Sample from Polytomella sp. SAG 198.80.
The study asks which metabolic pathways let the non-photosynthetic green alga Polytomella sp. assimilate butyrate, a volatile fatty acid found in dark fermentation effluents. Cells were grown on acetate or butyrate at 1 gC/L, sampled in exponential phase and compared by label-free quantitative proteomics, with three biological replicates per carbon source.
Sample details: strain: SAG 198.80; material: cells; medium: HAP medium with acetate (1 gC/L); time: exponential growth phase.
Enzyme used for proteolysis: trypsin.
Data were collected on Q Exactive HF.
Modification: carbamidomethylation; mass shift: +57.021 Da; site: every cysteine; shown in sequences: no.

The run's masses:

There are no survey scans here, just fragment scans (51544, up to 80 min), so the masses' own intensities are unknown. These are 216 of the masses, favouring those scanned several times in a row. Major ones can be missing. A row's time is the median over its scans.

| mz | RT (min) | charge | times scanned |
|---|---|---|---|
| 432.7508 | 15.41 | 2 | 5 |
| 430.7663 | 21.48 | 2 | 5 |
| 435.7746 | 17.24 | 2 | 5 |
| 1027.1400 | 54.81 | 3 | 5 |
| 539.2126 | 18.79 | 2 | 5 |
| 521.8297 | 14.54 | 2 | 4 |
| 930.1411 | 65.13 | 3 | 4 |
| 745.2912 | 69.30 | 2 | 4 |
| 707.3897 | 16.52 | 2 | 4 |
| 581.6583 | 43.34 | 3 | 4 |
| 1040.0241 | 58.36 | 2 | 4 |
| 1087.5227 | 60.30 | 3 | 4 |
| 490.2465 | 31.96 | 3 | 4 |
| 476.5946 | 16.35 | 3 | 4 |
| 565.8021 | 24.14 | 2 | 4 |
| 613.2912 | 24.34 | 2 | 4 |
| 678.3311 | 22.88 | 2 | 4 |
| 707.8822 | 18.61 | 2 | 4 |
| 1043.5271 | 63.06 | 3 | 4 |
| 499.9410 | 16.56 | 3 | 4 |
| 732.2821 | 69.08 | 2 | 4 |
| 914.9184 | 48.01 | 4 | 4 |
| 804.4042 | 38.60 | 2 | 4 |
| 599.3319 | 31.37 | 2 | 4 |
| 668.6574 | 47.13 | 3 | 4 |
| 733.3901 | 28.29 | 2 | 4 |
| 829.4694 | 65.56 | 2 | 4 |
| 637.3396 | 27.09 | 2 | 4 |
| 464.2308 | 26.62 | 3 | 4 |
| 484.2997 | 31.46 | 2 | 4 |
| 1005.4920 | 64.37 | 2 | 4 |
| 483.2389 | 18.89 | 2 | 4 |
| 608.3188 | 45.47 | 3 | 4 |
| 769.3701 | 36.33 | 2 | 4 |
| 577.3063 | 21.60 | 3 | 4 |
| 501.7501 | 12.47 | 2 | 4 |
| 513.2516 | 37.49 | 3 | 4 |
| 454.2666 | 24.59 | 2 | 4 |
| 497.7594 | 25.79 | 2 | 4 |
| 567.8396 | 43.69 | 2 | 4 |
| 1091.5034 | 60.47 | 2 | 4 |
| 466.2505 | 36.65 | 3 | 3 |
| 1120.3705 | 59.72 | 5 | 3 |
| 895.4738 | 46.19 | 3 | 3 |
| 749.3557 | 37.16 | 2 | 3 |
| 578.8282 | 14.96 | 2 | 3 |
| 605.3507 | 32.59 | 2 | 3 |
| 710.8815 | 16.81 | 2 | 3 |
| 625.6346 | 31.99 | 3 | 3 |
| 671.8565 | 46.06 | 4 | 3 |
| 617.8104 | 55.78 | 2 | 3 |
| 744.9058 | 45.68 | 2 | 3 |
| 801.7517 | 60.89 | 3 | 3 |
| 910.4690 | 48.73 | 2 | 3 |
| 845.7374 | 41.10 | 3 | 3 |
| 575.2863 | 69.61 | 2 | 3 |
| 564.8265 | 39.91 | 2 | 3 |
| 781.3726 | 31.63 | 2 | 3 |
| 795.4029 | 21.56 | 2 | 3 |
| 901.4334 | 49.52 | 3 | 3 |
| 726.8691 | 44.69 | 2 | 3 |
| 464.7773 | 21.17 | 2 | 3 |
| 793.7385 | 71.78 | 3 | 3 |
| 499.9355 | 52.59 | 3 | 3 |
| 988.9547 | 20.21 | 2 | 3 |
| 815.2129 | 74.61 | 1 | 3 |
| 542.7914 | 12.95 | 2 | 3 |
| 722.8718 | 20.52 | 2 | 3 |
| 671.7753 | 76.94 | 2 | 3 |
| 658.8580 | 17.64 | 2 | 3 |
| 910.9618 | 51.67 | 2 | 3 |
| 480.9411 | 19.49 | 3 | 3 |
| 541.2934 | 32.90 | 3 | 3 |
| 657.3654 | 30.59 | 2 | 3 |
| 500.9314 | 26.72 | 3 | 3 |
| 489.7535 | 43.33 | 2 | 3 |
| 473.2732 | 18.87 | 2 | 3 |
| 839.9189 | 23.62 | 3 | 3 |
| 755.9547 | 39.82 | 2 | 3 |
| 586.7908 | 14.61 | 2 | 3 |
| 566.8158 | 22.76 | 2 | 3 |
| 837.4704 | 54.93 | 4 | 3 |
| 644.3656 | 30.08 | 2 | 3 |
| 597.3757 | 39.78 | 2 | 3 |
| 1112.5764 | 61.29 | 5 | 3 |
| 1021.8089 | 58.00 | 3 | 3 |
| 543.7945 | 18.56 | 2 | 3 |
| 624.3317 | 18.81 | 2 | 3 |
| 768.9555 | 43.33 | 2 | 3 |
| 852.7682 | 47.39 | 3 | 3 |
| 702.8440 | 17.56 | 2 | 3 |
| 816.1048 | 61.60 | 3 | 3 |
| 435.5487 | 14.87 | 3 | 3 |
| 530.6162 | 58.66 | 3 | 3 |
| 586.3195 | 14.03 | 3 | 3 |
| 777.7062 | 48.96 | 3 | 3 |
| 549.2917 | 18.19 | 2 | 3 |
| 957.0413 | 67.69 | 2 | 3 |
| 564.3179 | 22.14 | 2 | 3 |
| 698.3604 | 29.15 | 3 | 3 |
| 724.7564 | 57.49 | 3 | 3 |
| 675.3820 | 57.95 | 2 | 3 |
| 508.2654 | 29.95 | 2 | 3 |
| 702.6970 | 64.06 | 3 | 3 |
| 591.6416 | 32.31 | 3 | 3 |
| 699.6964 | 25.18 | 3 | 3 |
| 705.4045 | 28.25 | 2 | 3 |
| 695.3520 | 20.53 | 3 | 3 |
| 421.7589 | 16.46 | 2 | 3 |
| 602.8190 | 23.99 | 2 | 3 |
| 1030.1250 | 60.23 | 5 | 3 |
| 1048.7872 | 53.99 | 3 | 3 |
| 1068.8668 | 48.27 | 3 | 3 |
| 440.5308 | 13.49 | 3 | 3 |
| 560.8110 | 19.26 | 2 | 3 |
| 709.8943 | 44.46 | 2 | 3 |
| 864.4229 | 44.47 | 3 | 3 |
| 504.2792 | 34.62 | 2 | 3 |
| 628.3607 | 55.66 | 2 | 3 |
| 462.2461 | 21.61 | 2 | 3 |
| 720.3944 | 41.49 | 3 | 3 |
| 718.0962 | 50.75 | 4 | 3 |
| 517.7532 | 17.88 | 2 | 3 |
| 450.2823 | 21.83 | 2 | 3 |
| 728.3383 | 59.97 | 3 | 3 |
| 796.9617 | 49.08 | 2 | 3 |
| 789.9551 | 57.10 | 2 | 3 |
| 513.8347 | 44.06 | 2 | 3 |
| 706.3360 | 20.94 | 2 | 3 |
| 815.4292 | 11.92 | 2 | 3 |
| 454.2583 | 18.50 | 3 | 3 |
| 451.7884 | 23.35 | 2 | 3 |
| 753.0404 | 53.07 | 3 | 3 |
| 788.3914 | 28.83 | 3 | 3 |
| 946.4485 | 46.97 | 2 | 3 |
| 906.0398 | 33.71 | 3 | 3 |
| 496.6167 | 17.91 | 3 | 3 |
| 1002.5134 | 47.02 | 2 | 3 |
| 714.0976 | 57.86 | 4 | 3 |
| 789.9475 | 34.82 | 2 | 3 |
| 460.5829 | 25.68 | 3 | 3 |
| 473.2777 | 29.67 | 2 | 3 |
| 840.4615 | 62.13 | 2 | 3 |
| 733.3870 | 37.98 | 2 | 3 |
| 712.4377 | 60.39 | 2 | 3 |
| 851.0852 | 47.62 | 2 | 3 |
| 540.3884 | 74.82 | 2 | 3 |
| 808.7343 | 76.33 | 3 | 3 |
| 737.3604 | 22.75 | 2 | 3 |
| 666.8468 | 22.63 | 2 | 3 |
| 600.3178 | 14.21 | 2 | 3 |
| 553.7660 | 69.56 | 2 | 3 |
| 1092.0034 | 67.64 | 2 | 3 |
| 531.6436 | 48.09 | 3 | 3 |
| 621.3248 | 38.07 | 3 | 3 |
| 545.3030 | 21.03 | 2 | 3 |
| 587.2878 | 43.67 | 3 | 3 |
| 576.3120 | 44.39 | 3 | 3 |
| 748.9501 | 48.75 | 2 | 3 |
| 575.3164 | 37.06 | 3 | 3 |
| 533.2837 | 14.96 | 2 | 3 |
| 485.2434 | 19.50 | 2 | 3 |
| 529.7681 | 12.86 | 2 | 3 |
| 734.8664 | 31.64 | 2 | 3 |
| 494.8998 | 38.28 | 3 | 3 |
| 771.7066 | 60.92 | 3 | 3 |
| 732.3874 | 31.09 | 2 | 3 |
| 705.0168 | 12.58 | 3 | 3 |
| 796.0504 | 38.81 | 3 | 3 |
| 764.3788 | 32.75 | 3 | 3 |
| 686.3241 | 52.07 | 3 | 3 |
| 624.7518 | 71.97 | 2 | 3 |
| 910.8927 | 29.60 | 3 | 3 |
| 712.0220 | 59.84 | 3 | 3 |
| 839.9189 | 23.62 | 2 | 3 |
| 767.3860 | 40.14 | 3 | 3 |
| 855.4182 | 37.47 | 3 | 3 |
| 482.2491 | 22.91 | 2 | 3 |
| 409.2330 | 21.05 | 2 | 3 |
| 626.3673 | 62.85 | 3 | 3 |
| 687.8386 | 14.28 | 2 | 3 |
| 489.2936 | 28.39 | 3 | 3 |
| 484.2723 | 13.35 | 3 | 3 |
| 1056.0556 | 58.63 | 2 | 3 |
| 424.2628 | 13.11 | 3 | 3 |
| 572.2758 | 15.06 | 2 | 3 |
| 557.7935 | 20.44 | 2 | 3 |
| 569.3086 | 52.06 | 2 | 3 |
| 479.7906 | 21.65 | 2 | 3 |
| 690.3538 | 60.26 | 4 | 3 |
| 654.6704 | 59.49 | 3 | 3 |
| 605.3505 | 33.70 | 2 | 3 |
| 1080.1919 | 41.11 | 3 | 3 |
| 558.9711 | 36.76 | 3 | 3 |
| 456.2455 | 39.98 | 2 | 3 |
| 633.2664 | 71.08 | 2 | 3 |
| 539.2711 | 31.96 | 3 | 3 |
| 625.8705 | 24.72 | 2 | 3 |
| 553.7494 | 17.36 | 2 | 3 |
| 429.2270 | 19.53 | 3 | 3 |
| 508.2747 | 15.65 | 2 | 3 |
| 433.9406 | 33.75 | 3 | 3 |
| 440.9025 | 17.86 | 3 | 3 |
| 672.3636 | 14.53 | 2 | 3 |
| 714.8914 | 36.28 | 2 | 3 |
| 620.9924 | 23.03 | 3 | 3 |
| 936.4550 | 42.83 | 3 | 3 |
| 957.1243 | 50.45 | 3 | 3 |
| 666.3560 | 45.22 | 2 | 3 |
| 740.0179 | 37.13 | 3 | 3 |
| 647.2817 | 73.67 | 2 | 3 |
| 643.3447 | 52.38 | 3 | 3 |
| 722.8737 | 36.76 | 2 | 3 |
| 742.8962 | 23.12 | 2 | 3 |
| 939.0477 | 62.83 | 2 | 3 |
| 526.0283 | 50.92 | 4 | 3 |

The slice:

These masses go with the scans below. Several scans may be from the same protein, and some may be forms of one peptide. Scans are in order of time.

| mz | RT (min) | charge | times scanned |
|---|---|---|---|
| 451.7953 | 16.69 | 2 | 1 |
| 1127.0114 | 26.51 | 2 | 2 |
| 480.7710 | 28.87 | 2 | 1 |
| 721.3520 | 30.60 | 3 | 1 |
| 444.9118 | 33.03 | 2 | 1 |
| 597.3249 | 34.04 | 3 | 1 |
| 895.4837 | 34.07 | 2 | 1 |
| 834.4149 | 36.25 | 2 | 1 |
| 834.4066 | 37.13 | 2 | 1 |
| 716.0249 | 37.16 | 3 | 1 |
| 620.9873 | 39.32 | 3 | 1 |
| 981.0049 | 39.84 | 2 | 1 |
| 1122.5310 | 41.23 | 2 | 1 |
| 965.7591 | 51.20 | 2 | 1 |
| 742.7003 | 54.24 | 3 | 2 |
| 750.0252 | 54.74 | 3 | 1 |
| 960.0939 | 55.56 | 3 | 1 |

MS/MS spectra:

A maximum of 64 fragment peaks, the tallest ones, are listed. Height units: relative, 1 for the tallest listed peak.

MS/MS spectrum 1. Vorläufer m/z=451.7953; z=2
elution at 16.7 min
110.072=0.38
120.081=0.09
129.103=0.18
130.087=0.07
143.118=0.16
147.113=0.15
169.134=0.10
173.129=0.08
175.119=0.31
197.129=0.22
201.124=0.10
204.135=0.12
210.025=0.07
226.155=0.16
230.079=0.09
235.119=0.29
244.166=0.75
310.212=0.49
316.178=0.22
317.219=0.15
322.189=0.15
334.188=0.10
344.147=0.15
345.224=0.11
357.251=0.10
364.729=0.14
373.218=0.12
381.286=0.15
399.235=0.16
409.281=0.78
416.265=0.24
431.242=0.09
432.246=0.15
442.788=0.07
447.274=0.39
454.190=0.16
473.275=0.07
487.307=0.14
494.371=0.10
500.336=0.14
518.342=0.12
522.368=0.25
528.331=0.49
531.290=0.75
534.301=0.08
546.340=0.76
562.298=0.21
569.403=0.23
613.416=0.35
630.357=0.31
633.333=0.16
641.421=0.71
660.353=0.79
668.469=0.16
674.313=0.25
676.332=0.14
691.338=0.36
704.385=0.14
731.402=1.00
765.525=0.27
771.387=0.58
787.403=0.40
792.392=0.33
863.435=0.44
Top candidate: HPVIVLPK (prob. 0.99)
From: Adenosine kinase (PPAR00522_LOCUS11291, A0A7S0YGI6, Polytomella parva)
Fragment annotation: 110.07: Imm-H; 129.10: y(1)-H2O; 130.09: y(1)-NH3; 147.11: y(1); 226.16: y(2)-H2O; 235.12: b(2); 244.17: y(2); 310.21: int PVI; 316.18: b(3)-H2O; 334.19: b(3); 357.25: y(3); 409.28: int PVIV; 442.79: prec-H2O++; 447.27: b(4); 518.34: a(5); 522.37: int PVIVL; 528.33: b(5)-H2O; 546.34: b(5); 569.40: y(5); 641.42: b(6)-H2O; 668.47: y(6); 765.53: y(7)

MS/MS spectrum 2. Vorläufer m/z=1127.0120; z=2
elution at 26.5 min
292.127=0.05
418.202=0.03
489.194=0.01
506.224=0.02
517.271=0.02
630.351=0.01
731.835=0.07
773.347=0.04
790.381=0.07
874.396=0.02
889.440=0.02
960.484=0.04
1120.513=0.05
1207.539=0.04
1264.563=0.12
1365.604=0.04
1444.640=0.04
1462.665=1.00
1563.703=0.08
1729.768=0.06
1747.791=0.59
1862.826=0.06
Top candidate: YQVDPSTPTGSCAVCIVGGER (prob. 0.99)
From: Adenosine kinase (PPAR00522_LOCUS11291, A0A7S0YGI6, Polytomella parva)
Fragment annotation: 292.13: b(2); 418.20: y(4); 489.19: b(4)-NH3; 506.22: b(4); 517.27: y(5); 630.35: y(6); 731.84: y(14)++; 773.35: b(7)-H2O; 790.38: y(7); 874.40: y(17)++; 889.44: y(8); 960.48: y(9); 1120.51: y(10); 1207.54: y(11); 1264.56: y(12); 1365.60: y(13); 1444.64: y(14)-H2O; 1462.67: y(14); 1563.70: y(15); 1729.77: y(17)-H2O; 1747.79: y(17); 1862.83: y(18)

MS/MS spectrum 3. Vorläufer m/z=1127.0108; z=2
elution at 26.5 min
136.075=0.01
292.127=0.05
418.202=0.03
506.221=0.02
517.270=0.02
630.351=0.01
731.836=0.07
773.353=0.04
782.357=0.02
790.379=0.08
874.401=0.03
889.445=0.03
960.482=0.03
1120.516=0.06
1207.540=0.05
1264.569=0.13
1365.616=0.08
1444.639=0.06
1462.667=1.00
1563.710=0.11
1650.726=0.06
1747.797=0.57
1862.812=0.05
Same precursor as scan 2 and at about the same time. Recurring here: that scan's y(12), y(13), y(14), y(14)++, y(15), y(17), y(17)++ and y(18).
Top candidate: YQVDPSTPTGSCAVCIVGGER (prob. 0.99)
From: Adenosine kinase (PPAR00522_LOCUS11291, A0A7S0YGI6, Polytomella parva)
Fragment annotation: 136.08: Imm-Y; 292.13: b(2); 418.20: y(4); 506.22: b(4); 517.27: y(5); 630.35: y(6); 731.84: y(14)++; 782.36: y(15)++; 790.38: y(7); 874.40: y(17)++; 889.45: y(8); 960.48: y(9); 1120.52: y(10); 1207.54: y(11); 1264.57: y(12); 1365.62: y(13); 1444.64: y(14)-H2O; 1462.67: y(14); 1563.71: y(15); 1650.73: y(16); 1747.80: y(17); 1862.81: y(18)

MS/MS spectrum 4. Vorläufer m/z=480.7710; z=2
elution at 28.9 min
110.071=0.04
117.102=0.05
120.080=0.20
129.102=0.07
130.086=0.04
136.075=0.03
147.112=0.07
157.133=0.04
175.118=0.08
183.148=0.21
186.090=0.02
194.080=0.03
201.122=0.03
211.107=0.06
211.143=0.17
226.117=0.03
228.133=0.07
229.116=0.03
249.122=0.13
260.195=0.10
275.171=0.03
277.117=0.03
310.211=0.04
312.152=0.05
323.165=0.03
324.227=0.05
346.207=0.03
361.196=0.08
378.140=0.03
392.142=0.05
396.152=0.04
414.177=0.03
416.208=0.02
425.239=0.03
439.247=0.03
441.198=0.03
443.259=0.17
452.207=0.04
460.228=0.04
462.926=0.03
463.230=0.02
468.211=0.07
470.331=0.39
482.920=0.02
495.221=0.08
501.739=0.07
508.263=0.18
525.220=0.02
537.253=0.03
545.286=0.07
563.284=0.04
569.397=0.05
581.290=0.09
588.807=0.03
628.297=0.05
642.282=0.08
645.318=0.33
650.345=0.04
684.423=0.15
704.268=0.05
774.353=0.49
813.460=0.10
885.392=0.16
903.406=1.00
Top candidate: FEDVPLIK (prob. 0.99)
From: Saposin B-type domain-containing protein (PPAR00522_LOCUS1324, A0A7S0Y9Y7, Polytomella parva)
Fragment annotation: 120.08: Imm-F; 129.10: y(1)-H2O; 130.09: y(1)-NH3; 147.11: y(1); 249.12: a(2); 260.20: y(2); 277.12: b(2); 310.21: int VPL; 312.15: int DVP; 324.23: int PLI; 392.14: b(3); 425.24: int DVPL; 441.20: int EDVP; 470.33: y(4); 569.40: y(5); 684.42: y(6); 813.46: y(7)

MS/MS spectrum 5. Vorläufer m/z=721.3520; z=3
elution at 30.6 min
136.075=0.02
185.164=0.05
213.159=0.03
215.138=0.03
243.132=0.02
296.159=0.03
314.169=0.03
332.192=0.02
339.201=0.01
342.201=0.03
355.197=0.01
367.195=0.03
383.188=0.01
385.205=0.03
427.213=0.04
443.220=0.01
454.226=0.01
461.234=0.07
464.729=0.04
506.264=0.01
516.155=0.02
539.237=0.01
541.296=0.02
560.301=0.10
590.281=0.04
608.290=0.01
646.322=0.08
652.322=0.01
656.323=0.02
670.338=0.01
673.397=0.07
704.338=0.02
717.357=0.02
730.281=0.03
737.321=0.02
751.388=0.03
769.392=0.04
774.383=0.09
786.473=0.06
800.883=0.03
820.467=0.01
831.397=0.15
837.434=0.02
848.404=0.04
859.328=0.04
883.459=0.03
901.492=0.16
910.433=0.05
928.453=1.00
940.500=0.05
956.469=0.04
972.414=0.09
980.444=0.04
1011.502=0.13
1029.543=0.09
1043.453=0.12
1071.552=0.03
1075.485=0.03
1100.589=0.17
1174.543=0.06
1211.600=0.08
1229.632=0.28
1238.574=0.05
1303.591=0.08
Top candidate: ELAALPTVEYM[Oxidation]PGGAGQNTAR (prob. 0.99)
From: Adenosine kinase (PPAR00522_LOCUS11291, A0A7S0YGI6, Polytomella parva)
Fragment annotation: 136.08: Imm-Y; 215.14: a(2); 243.13: b(2); 296.16: b(3)-H2O; 314.17: b(3); 367.20: b(4)-H2O; 385.21: b(4); 427.21: int PTVE; 464.73: y(10)++; 590.28: int PTVEY; 646.32: y(6); 717.36: y(7); 774.38: y(8); 831.40: y(9); 910.43: y(10)-H2O; 928.45: y(10); 1075.49: y(11); 1303.59: y(13)-CH4SO

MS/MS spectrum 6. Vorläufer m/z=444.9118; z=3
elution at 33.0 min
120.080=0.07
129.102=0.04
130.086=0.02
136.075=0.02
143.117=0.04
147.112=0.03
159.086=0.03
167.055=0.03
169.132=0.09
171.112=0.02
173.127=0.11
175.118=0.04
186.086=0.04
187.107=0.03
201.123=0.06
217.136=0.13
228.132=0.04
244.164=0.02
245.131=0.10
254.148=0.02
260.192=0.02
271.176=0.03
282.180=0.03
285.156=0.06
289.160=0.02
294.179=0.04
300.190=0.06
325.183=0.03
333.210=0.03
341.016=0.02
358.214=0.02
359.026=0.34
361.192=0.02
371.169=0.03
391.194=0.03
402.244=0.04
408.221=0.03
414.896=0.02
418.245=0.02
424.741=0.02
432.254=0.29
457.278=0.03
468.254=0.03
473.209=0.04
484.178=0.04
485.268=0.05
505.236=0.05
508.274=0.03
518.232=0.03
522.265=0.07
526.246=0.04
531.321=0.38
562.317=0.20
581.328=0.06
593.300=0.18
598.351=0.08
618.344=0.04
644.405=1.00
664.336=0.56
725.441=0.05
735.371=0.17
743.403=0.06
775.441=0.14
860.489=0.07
Top candidate: SLVANLAAANNFK (prob. 0.99)
From: Adenosine kinase (PPAR00522_LOCUS11291, A0A7S0YGI6, Polytomella parva)
Fragment annotation: 120.08: Imm-F; 129.10: y(1)-H2O; 130.09: y(1)-NH3; 147.11: y(1); 173.13: a(2); 201.12: b(2); 282.18: b(3)-H2O; 285.16: int VAN; 294.18: y(2); 300.19: b(3); 391.19: y(3)-NH3; 408.22: y(3); 485.27: b(5); 505.24: y(4)-NH3; 522.27: y(4); 581.33: b(6)-NH3; 593.30: y(5); 598.35: b(6); 664.34: y(6); 735.37: y(7)

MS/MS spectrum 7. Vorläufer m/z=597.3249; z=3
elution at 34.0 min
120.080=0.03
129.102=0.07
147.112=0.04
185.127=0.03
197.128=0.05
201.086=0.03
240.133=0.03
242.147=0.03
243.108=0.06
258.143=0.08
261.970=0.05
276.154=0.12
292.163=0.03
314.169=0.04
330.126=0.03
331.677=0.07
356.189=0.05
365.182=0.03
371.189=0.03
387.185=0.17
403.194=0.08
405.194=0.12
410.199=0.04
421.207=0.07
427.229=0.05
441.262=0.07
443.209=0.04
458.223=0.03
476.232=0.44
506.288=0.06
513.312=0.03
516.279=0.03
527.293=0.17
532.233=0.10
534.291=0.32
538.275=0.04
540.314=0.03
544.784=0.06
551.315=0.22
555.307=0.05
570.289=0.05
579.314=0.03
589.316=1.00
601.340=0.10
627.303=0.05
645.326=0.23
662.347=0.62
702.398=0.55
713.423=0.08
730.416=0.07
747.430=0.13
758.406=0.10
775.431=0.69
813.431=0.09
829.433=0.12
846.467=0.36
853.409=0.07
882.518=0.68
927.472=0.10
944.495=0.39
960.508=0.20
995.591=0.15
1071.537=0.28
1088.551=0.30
Top candidate: KYEIQLANQILAEEK (prob. 0.99)
From: Adenosine kinase (PPAR00522_LOCUS11291, A0A7S0YGI6, Polytomella parva)
Fragment annotation: 129.10: y(1)-H2O; 147.11: y(1); 185.13: int LA; 201.09: int AE; 242.15: int IQ; 243.11: int NQ; 258.14: y(2)-H2O; 276.15: y(2); 292.16: b(2); 314.17: int LAE; 330.13: int AEE; 331.68: b(5)++; 356.19: int NQI; 371.19: int EIQ; 387.19: y(3)-H2O; 403.19: b(3)-H2O; 405.19: y(3); 421.21: b(3); 427.23: int QLAN; 443.21: int LAEE; 458.22: y(4)-H2O; 476.23: y(4); 516.28: b(4)-H2O; 534.29: b(4); 544.78: b(9)++; 589.32: y(5); 645.33: b(5)-NH3; 662.35: b(5); 702.40: y(6); 758.41: b(6)-NH3; 775.43: b(6); 813.43: y(7)-NH3; 829.43: b(7)-NH3; 846.47: b(7); 927.47: y(8)-NH3; 944.50: y(8); 960.51: b(8); 1071.54: b(9)-NH3

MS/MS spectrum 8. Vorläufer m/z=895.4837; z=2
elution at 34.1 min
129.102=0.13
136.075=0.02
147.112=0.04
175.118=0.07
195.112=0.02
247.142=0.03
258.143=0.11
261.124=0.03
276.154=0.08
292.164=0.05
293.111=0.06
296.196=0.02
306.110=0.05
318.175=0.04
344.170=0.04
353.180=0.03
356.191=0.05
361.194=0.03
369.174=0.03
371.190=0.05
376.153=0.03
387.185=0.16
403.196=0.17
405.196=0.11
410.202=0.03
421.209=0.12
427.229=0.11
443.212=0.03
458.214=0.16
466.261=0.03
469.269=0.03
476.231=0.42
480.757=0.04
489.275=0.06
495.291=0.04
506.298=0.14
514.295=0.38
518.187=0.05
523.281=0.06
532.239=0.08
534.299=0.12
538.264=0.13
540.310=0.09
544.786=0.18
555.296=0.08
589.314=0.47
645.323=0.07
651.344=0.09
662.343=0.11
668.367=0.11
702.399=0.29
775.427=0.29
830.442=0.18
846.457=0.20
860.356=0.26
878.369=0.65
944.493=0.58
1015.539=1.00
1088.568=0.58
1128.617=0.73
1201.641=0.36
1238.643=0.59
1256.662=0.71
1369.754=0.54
The same neutral mass as scan 7, in a different charge state and at about the same time. Shared peaks include that scan's b(9)++, y(1), y(2), y(3), y(4), y(5), y(6) and y(8).
Top candidate: KYEIQLANQILAEEK (prob. 0.99)
From: Adenosine kinase (PPAR00522_LOCUS11291, A0A7S0YGI6, Polytomella parva)
Fragment annotation: 129.10: y(1)-H2O; 136.08: Imm-Y; 147.11: y(1); 258.14: y(2)-H2O; 276.15: y(2); 292.16: b(2); 293.11: int YE; 353.18: int EIQ-H2O; 356.19: int NQI; 371.19: int EIQ; 387.19: y(3)-H2O; 403.20: b(3)-H2O; 405.20: y(3); 421.21: b(3); 427.23: int QLAN; 443.21: int LAEE; 458.21: y(4)-H2O; 476.23: y(4); 480.76: b(8)++; 534.30: b(4); 544.79: b(9)++; 589.31: y(5); 645.32: b(5)-NH3; 662.34: b(5); 702.40: y(6); 775.43: b(6); 830.44: y(7); 846.46: b(7); 944.49: y(8); 1015.54: y(9); 1088.57: b(9); 1128.62: y(10); 1201.64: b(10); 1238.64: y(11)-H2O; 1256.66: y(11); 1369.75: y(12)

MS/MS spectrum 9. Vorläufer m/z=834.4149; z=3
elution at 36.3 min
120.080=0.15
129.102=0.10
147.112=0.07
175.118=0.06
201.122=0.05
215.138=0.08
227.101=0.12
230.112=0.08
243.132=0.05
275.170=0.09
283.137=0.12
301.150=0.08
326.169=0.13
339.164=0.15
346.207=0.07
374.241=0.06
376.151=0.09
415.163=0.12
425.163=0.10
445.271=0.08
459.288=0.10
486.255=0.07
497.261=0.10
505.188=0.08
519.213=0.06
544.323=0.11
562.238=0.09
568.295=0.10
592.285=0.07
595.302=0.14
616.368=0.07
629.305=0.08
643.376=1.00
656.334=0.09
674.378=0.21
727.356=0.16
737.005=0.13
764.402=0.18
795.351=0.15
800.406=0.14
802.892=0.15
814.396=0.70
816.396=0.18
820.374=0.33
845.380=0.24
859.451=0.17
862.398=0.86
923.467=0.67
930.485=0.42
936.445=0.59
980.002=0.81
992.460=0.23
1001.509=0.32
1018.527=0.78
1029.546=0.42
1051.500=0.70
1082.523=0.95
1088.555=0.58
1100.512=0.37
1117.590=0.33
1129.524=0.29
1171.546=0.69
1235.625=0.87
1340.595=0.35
Top candidate: EKLVDTNGAGDAFVGGFM[Oxidation]SQLAAGK with an M+2 precursor (prob. 0.90)
From: Adenosine kinase (PPAR00522_LOCUS11291, A0A7S0YGI6, Polytomella parva)
Fragment annotation: 120.08: Imm-F; 129.10: y(1)-H2O; 147.11: y(1); 275.17: y(3); 346.21: y(4); 459.29: y(5); 568.30: b(5)-NH3; 674.38: y(7); 800.41: b(7); 1018.53: y(11)-CH4SO; 1082.52: y(11); 1100.51: b(11); 1117.59: y(12)-CH4SO; 1171.55: b(12)

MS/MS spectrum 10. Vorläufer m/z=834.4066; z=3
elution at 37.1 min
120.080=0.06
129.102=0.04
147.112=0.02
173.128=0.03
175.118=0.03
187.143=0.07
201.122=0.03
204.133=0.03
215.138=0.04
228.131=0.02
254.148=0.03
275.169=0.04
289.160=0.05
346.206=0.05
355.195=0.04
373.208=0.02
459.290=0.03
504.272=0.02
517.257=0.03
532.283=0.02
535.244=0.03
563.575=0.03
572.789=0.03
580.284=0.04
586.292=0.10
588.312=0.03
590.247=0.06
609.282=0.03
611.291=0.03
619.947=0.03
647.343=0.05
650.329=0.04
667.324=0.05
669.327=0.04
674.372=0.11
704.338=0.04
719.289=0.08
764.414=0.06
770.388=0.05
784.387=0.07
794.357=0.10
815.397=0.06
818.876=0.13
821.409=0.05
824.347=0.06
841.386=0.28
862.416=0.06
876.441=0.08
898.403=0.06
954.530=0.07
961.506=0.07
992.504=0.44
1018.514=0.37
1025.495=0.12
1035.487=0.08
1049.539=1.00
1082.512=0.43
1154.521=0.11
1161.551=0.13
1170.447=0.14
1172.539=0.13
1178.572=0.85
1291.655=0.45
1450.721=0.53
Top candidate: EKLVDTN[Deamidated]GAGDAFVGGFM[Oxidation]SQLAAGK with an M+1 precursor (prob. 0.90)
From: Adenosine kinase (PPAR00522_LOCUS11291, A0A7S0YGI6, Polytomella parva)
Fragment annotation: 120.08: Imm-F; 129.10: y(1)-H2O; 147.11: y(1); 204.13: y(2); 275.17: y(3); 346.21: y(4); 459.29: y(5); 674.37: y(7); 821.41: y(8); 841.39: b(8)-NH3; 961.51: y(10)-CH4SO; 1025.50: y(10); 1082.51: y(11); 1154.52: b(12)-H2O; 1172.54: b(12); 1450.72: y(15)-CH4SO

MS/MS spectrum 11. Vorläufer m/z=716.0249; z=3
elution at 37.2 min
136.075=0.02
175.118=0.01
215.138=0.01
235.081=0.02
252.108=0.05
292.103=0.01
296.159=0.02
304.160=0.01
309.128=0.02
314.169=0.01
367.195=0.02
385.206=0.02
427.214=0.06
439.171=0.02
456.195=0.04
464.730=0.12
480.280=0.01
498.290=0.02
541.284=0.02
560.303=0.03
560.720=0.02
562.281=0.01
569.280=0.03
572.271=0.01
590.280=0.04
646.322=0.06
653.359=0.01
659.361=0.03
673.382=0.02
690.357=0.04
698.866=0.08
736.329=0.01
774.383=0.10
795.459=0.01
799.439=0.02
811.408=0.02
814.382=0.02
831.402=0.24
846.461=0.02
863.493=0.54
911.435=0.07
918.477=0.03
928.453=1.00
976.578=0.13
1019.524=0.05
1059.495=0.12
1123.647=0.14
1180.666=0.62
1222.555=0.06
Relative to scan 5, the neutral mass is about 15.98 Da lighter. The peaks in common include that scan's b(3), b(4), y(6), y(8), y(9), y(10) and y(10)++. Moved by the same mass: scan 5's y(11) to 1059.50.
Top candidate: ELAALPTVEYMPGGAGQNTAR (prob. 0.99)
From: Adenosine kinase (PPAR00522_LOCUS11291, A0A7S0YGI6, Polytomella parva)
Fragment annotation: 136.08: Imm-Y; 175.12: y(1); 215.14: a(2); 296.16: b(3)-H2O; 314.17: b(3); 367.20: b(4)-H2O; 385.21: b(4); 427.21: int PTVE; 464.73: y(10)++; 480.28: b(5)-H2O; 498.29: b(5); 572.27: y(5)-NH3; 590.28: int PTVEY; 646.32: y(6); 774.38: y(8); 795.46: b(8); 814.38: y(9)-NH3; 831.40: y(9); 911.44: y(10)-NH3; 928.45: y(10); 1059.50: y(11); 1222.56: y(12)

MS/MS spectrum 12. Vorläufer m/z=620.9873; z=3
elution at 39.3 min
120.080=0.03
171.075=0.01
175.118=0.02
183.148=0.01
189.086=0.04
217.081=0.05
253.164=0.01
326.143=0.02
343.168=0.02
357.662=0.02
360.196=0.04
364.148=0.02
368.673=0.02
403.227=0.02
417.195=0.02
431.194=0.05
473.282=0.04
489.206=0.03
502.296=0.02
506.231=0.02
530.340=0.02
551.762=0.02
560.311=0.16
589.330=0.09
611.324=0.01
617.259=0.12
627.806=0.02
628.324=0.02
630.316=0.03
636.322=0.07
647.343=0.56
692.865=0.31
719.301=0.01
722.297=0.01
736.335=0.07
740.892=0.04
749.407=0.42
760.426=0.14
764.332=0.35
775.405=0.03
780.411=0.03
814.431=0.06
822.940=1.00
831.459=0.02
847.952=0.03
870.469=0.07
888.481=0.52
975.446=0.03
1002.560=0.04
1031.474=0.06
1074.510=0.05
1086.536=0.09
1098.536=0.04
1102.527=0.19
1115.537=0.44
Top candidate: SEFLLRPENWSVVER (prob. 0.99)
From: Adenosine kinase (PPAR00522_LOCUS11291, A0A7S0YGI6, Polytomella parva)
Fragment annotation: 120.08: Imm-F; 175.12: y(1); 189.09: a(2); 217.08: b(2); 364.15: b(3); 403.23: y(3); 502.30: y(4); 530.34: int FLLR; 589.33: y(5); 627.81: b(10)-H2O++; 636.32: y(10)++; 692.87: y(11)++; 740.89: y(12)-NH3++; 749.41: y(12)++; 775.41: y(6); 814.43: y(13)-NH3++; 822.94: y(13)++; 1115.54: y(9)
Likely also present: STHYQFPIGAISSIANR/3 at m/z 621.32, with 326.14: b(3); 360.20: y(3); 473.28: y(4); 489.21: b(4); 560.31: y(5); 617.26: b(5); 647.34: y(6); 760.43: y(7); 764.33: b(6); 831.46: y(8); 888.48: y(9); 1102.53: b(10)

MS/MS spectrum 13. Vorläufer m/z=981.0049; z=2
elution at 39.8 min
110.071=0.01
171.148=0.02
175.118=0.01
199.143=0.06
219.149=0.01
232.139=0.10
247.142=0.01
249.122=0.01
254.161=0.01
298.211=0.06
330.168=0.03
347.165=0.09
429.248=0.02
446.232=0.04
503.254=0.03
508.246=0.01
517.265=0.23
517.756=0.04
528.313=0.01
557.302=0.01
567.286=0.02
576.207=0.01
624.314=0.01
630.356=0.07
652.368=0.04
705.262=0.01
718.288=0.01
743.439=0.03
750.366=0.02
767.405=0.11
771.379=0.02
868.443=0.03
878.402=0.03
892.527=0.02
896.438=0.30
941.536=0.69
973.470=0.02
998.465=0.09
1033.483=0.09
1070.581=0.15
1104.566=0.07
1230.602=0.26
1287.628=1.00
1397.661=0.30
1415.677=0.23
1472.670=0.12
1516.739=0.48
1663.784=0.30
Top candidate: VVVFTQGCEPTLIAVN[Deamidated]GR (prob. 0.99)
From: Adenosine kinase (PPAR00522_LOCUS11291, A0A7S0YGI6, Polytomella parva)
Fragment annotation: 171.15: a(2); 175.12: y(1); 199.14: b(2); 219.15: int VF-CO; 232.14: y(2); 247.14: int VF; 249.12: int FT; 298.21: b(3); 347.17: y(3); 446.23: y(4); 517.27: y(5); 528.31: b(5)-H2O; 630.36: y(6); 743.44: y(7); 750.37: y(14)-NH3++; 941.54: y(9); 1070.58: y(10); 1230.60: y(11); 1287.63: y(12); 1397.66: y(13)-H2O; 1415.68: y(13); 1516.74: y(14); 1663.78: y(15)

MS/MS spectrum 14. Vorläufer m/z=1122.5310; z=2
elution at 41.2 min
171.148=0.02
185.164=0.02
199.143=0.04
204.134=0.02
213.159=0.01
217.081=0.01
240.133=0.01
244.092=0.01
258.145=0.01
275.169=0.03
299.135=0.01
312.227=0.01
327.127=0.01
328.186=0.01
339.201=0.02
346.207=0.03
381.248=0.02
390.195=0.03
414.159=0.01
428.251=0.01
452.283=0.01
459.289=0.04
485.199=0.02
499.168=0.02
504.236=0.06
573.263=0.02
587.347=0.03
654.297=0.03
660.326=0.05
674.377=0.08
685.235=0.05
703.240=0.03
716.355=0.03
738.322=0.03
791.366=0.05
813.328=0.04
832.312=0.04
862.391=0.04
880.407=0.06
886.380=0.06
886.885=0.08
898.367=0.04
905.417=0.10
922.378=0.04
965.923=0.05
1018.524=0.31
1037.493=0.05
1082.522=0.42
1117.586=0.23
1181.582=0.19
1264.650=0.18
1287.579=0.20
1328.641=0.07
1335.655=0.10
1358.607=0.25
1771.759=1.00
Top candidate: LVDTN[Deamidated]GAGDAFVGGFM[Oxidation]SQLAAGK with an M+1 precursor (prob. 0.90)
From: Adenosine kinase (PPAR00522_LOCUS11291, A0A7S0YGI6, Polytomella parva)
Fragment annotation: 185.16: a(2); 204.13: y(2); 213.16: b(2); 244.09: int N[Deamidated]GA; 258.15: y(3)-NH3; 275.17: y(3); 328.19: b(3); 346.21: y(4); 459.29: y(5); 587.35: y(6); 654.30: b(7)-H2O; 674.38: y(7); 898.37: b(10)-NH3; 1018.52: y(11)-CH4SO; 1082.52: y(11); 1117.59: y(12)-CH4SO; 1181.58: y(12); 1328.64: y(13)

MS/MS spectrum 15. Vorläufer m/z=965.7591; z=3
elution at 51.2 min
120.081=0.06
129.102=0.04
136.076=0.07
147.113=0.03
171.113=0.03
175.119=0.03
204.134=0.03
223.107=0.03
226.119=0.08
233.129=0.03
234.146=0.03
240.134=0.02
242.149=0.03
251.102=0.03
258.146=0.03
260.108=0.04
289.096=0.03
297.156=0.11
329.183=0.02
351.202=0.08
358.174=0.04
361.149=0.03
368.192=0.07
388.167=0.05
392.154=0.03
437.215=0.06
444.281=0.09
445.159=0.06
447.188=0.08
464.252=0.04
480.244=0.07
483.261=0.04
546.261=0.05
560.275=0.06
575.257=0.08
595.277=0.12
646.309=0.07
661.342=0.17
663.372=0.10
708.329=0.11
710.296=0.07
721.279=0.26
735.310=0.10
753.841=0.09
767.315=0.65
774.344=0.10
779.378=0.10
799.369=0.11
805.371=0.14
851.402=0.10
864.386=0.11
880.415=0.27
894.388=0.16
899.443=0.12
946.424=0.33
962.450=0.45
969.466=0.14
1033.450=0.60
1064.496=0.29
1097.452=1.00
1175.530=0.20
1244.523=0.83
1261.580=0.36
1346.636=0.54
Top candidate: VCQWM[Oxidation]LQAPQAASYFGCIGDDEFGK with an M+1 precursor (prob. 0.90); alternatively VCQW[Oxidation]MLQAPQAASYFGCIGDDEFGK with an M+1 precursor (prob. 0.10)
The fragments leave the site open.
From: Adenosine kinase (PPAR00522_LOCUS11291, A0A7S0YGI6, Polytomella parva)
Fragment annotation under the best match: 120.08: Imm-F; 129.10: y(1)-H2O; 136.08: Imm-Y; 147.11: y(1); 171.11: int IG; 204.13: y(2); 223.11: int SY-CO; 226.12: int PQ; 242.15: int LQ; 251.10: int SY; 260.11: b(2); 289.10: int CQ; 297.16: int QAP; 351.20: y(3); 358.17: int QAAS; 368.19: int APQA; 388.17: b(3); 480.24: y(4); 595.28: y(5); 710.30: y(6); 721.28: b(5); 767.32: y(7); 880.42: y(8); 969.47: b(8)-CH4SO; 1033.45: b(8); 1097.45: y(10); 1244.52: y(11)

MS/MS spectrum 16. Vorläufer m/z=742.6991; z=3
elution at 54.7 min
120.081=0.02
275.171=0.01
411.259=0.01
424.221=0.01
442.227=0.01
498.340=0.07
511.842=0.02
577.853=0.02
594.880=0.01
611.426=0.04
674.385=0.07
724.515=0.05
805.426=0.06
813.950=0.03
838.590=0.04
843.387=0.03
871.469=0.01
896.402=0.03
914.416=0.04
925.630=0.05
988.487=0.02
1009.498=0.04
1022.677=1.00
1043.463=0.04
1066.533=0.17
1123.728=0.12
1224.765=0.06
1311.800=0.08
Top candidate: LVDTNGAGDAFVGGFMSQLAAGK (prob. 0.90)
From: Adenosine kinase (PPAR00522_LOCUS11291, A0A7S0YGI6, Polytomella parva)
Fragment annotation: 120.08: Imm-F; 275.17: y(3); 674.39: y(7); 805.43: y(8); 843.39: b(9); 896.40: b(10)-H2O; 914.42: b(10); 1009.50: y(10); 1043.46: b(11)-H2O; 1066.53: y(11)

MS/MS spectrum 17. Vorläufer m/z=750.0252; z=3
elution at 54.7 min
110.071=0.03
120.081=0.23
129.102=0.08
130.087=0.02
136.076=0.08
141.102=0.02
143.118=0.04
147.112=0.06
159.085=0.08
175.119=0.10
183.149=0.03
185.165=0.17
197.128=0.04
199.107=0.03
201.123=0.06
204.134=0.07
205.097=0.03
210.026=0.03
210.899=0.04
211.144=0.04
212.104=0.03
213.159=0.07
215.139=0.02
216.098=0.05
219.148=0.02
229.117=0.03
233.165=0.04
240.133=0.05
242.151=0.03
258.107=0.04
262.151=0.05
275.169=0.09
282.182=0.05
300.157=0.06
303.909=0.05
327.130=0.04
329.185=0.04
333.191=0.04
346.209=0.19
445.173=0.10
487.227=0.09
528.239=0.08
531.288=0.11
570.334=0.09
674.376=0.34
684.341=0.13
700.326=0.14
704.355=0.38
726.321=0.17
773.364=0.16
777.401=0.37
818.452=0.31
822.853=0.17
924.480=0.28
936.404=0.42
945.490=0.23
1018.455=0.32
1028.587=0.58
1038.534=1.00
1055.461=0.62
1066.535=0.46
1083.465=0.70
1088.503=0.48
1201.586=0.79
Top candidate: LVDTNGAGDAFVGGFMSQLAAGK, carrying a sodium ion in place of a proton (+21.982 Da) at an undetermined site (prob. 0.40); alternatively other (prob. 0.60)
From: Adenosine kinase (PPAR00522_LOCUS11291, A0A7S0YGI6, Polytomella parva), if the peptide is right
Fragment annotation: 120.08: Imm-F; 129.10: y(1)-H2O; 130.09: y(1)-NH3; 147.11: y(1); 185.17: a(2); 204.13: y(2); 213.16: b(2); 275.17: y(3); 329.19: y(4)-NH3; 346.21: y(4); 570.33: y(6)-NH3; 674.38: y(7); 936.40: b(10); 1018.46: y(21)++; 1066.54: y(11); 1083.47: b(11)

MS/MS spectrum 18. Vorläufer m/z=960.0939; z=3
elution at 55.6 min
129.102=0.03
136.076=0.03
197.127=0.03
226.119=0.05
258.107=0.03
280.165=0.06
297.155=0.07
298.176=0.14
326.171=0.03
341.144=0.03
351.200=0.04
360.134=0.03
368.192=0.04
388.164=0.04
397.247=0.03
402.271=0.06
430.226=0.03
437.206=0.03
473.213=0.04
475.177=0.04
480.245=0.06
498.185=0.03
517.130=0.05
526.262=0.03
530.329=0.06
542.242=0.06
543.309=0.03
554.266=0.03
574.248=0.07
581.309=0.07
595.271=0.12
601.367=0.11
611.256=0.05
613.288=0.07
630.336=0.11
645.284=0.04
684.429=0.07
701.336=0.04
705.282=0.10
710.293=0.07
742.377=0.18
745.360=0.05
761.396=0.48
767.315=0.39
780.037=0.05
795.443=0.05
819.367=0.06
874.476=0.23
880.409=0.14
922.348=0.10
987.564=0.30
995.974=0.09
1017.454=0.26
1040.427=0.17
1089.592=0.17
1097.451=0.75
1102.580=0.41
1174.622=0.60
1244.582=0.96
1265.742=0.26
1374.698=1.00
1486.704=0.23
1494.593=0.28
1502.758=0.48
Top candidate: VCQWMLQAPQAASYFGCIGDDEFGK (prob. 0.99)
From: Adenosine kinase (PPAR00522_LOCUS11291, A0A7S0YGI6, Polytomella parva)
Fragment annotation: 129.10: y(1)-H2O; 136.08: Imm-Y; 297.16: int QAP; 351.20: y(3); 368.19: int APQA; 388.16: b(3); 475.18: int CQW; 480.25: y(4); 574.25: b(4); 595.27: y(5); 705.28: b(5); 710.29: y(6); 767.32: y(7); 880.41: y(8); 1017.45: b(8); 1040.43: y(9); 1097.45: y(10); 1494.59: y(13)
Likely also present: ITTVQEAADLICAQIAAK/2 at m/z 958.51, with 402.27: y(4); 530.33: y(5); 543.31: b(5); 601.37: y(6); 761.40: y(7); 874.48: y(8); 987.56: y(9); 1102.58: y(10)

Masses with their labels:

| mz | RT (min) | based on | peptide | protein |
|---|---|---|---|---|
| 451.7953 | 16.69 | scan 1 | HPVIVLPK | Adenosine kinase (A0A7S0YGI6) |
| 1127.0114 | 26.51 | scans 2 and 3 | YQVDPSTPTGSCAVCIVGGER | Adenosine kinase (A0A7S0YGI6) |
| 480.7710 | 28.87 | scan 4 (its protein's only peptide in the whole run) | FEDVPLIK | Saposin B-type domain-containing protein (A0A7S0Y9Y7) (rests on one peptide) |
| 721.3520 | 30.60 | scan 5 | ELAALPTVEYM[Oxidation]PGGAGQNTAR | Adenosine kinase (A0A7S0YGI6) |
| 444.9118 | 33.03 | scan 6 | SLVANLAAANNFK | Adenosine kinase (A0A7S0YGI6) |
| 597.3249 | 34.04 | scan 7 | KYEIQLANQILAEEK | Adenosine kinase (A0A7S0YGI6) |
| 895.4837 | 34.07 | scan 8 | KYEIQLANQILAEEK | Adenosine kinase (A0A7S0YGI6) |
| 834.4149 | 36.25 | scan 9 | EKLVDTNGAGDAFVGGFM[Oxidation]SQLAAGK with an M+2 precursor | Adenosine kinase (A0A7S0YGI6) |
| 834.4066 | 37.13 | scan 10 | EKLVDTN[Deamidated]GAGDAFVGGFM[Oxidation]SQLAAGK with an M+1 precursor | Adenosine kinase (A0A7S0YGI6) |
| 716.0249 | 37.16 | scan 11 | ELAALPTVEYMPGGAGQNTAR | Adenosine kinase (A0A7S0YGI6) |
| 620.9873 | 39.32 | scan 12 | SEFLLRPENWSVVER | Adenosine kinase (A0A7S0YGI6) |
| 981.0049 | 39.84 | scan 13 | VVVFTQGCEPTLIAVN[Deamidated]GR | Adenosine kinase (A0A7S0YGI6) |
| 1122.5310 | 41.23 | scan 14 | LVDTN[Deamidated]GAGDAFVGGFM[Oxidation]SQLAAGK with an M+1 precursor | Adenosine kinase (A0A7S0YGI6) |
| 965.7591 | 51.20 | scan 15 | VCQWM[Oxidation]LQAPQAASYFGCIGDDEFGK with an M+1 precursor (site uncertain) | Adenosine kinase (A0A7S0YGI6) |
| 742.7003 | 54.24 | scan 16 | LVDTNGAGDAFVGGFMSQLAAGK | Adenosine kinase (A0A7S0YGI6) |
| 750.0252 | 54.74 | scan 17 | LVDTNGAGDAFVGGFMSQLAAGK with a sodium ion in place of a proton (+21.982 Da) (unlocalised) (only a guess) | Adenosine kinase (A0A7S0YGI6), if the peptide is right |
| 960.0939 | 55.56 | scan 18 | VCQWMLQAPQAASYFGCIGDDEFGK | Adenosine kinase (A0A7S0YGI6) |

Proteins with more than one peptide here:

- Scans 1, 2, 3, 5, 6, 7, 8, 9, 10, 11, 12, 13, 14, 15, 16 and 18: 10 peptides of Adenosine kinase (PPAR00522_LOCUS11291, A0A7S0YGI6, Polytomella parva). These scans cover residues 32-46, 53-98, 113-161, 263-280 and 284-316 of its 349 residues. Scan 17 may belong here too.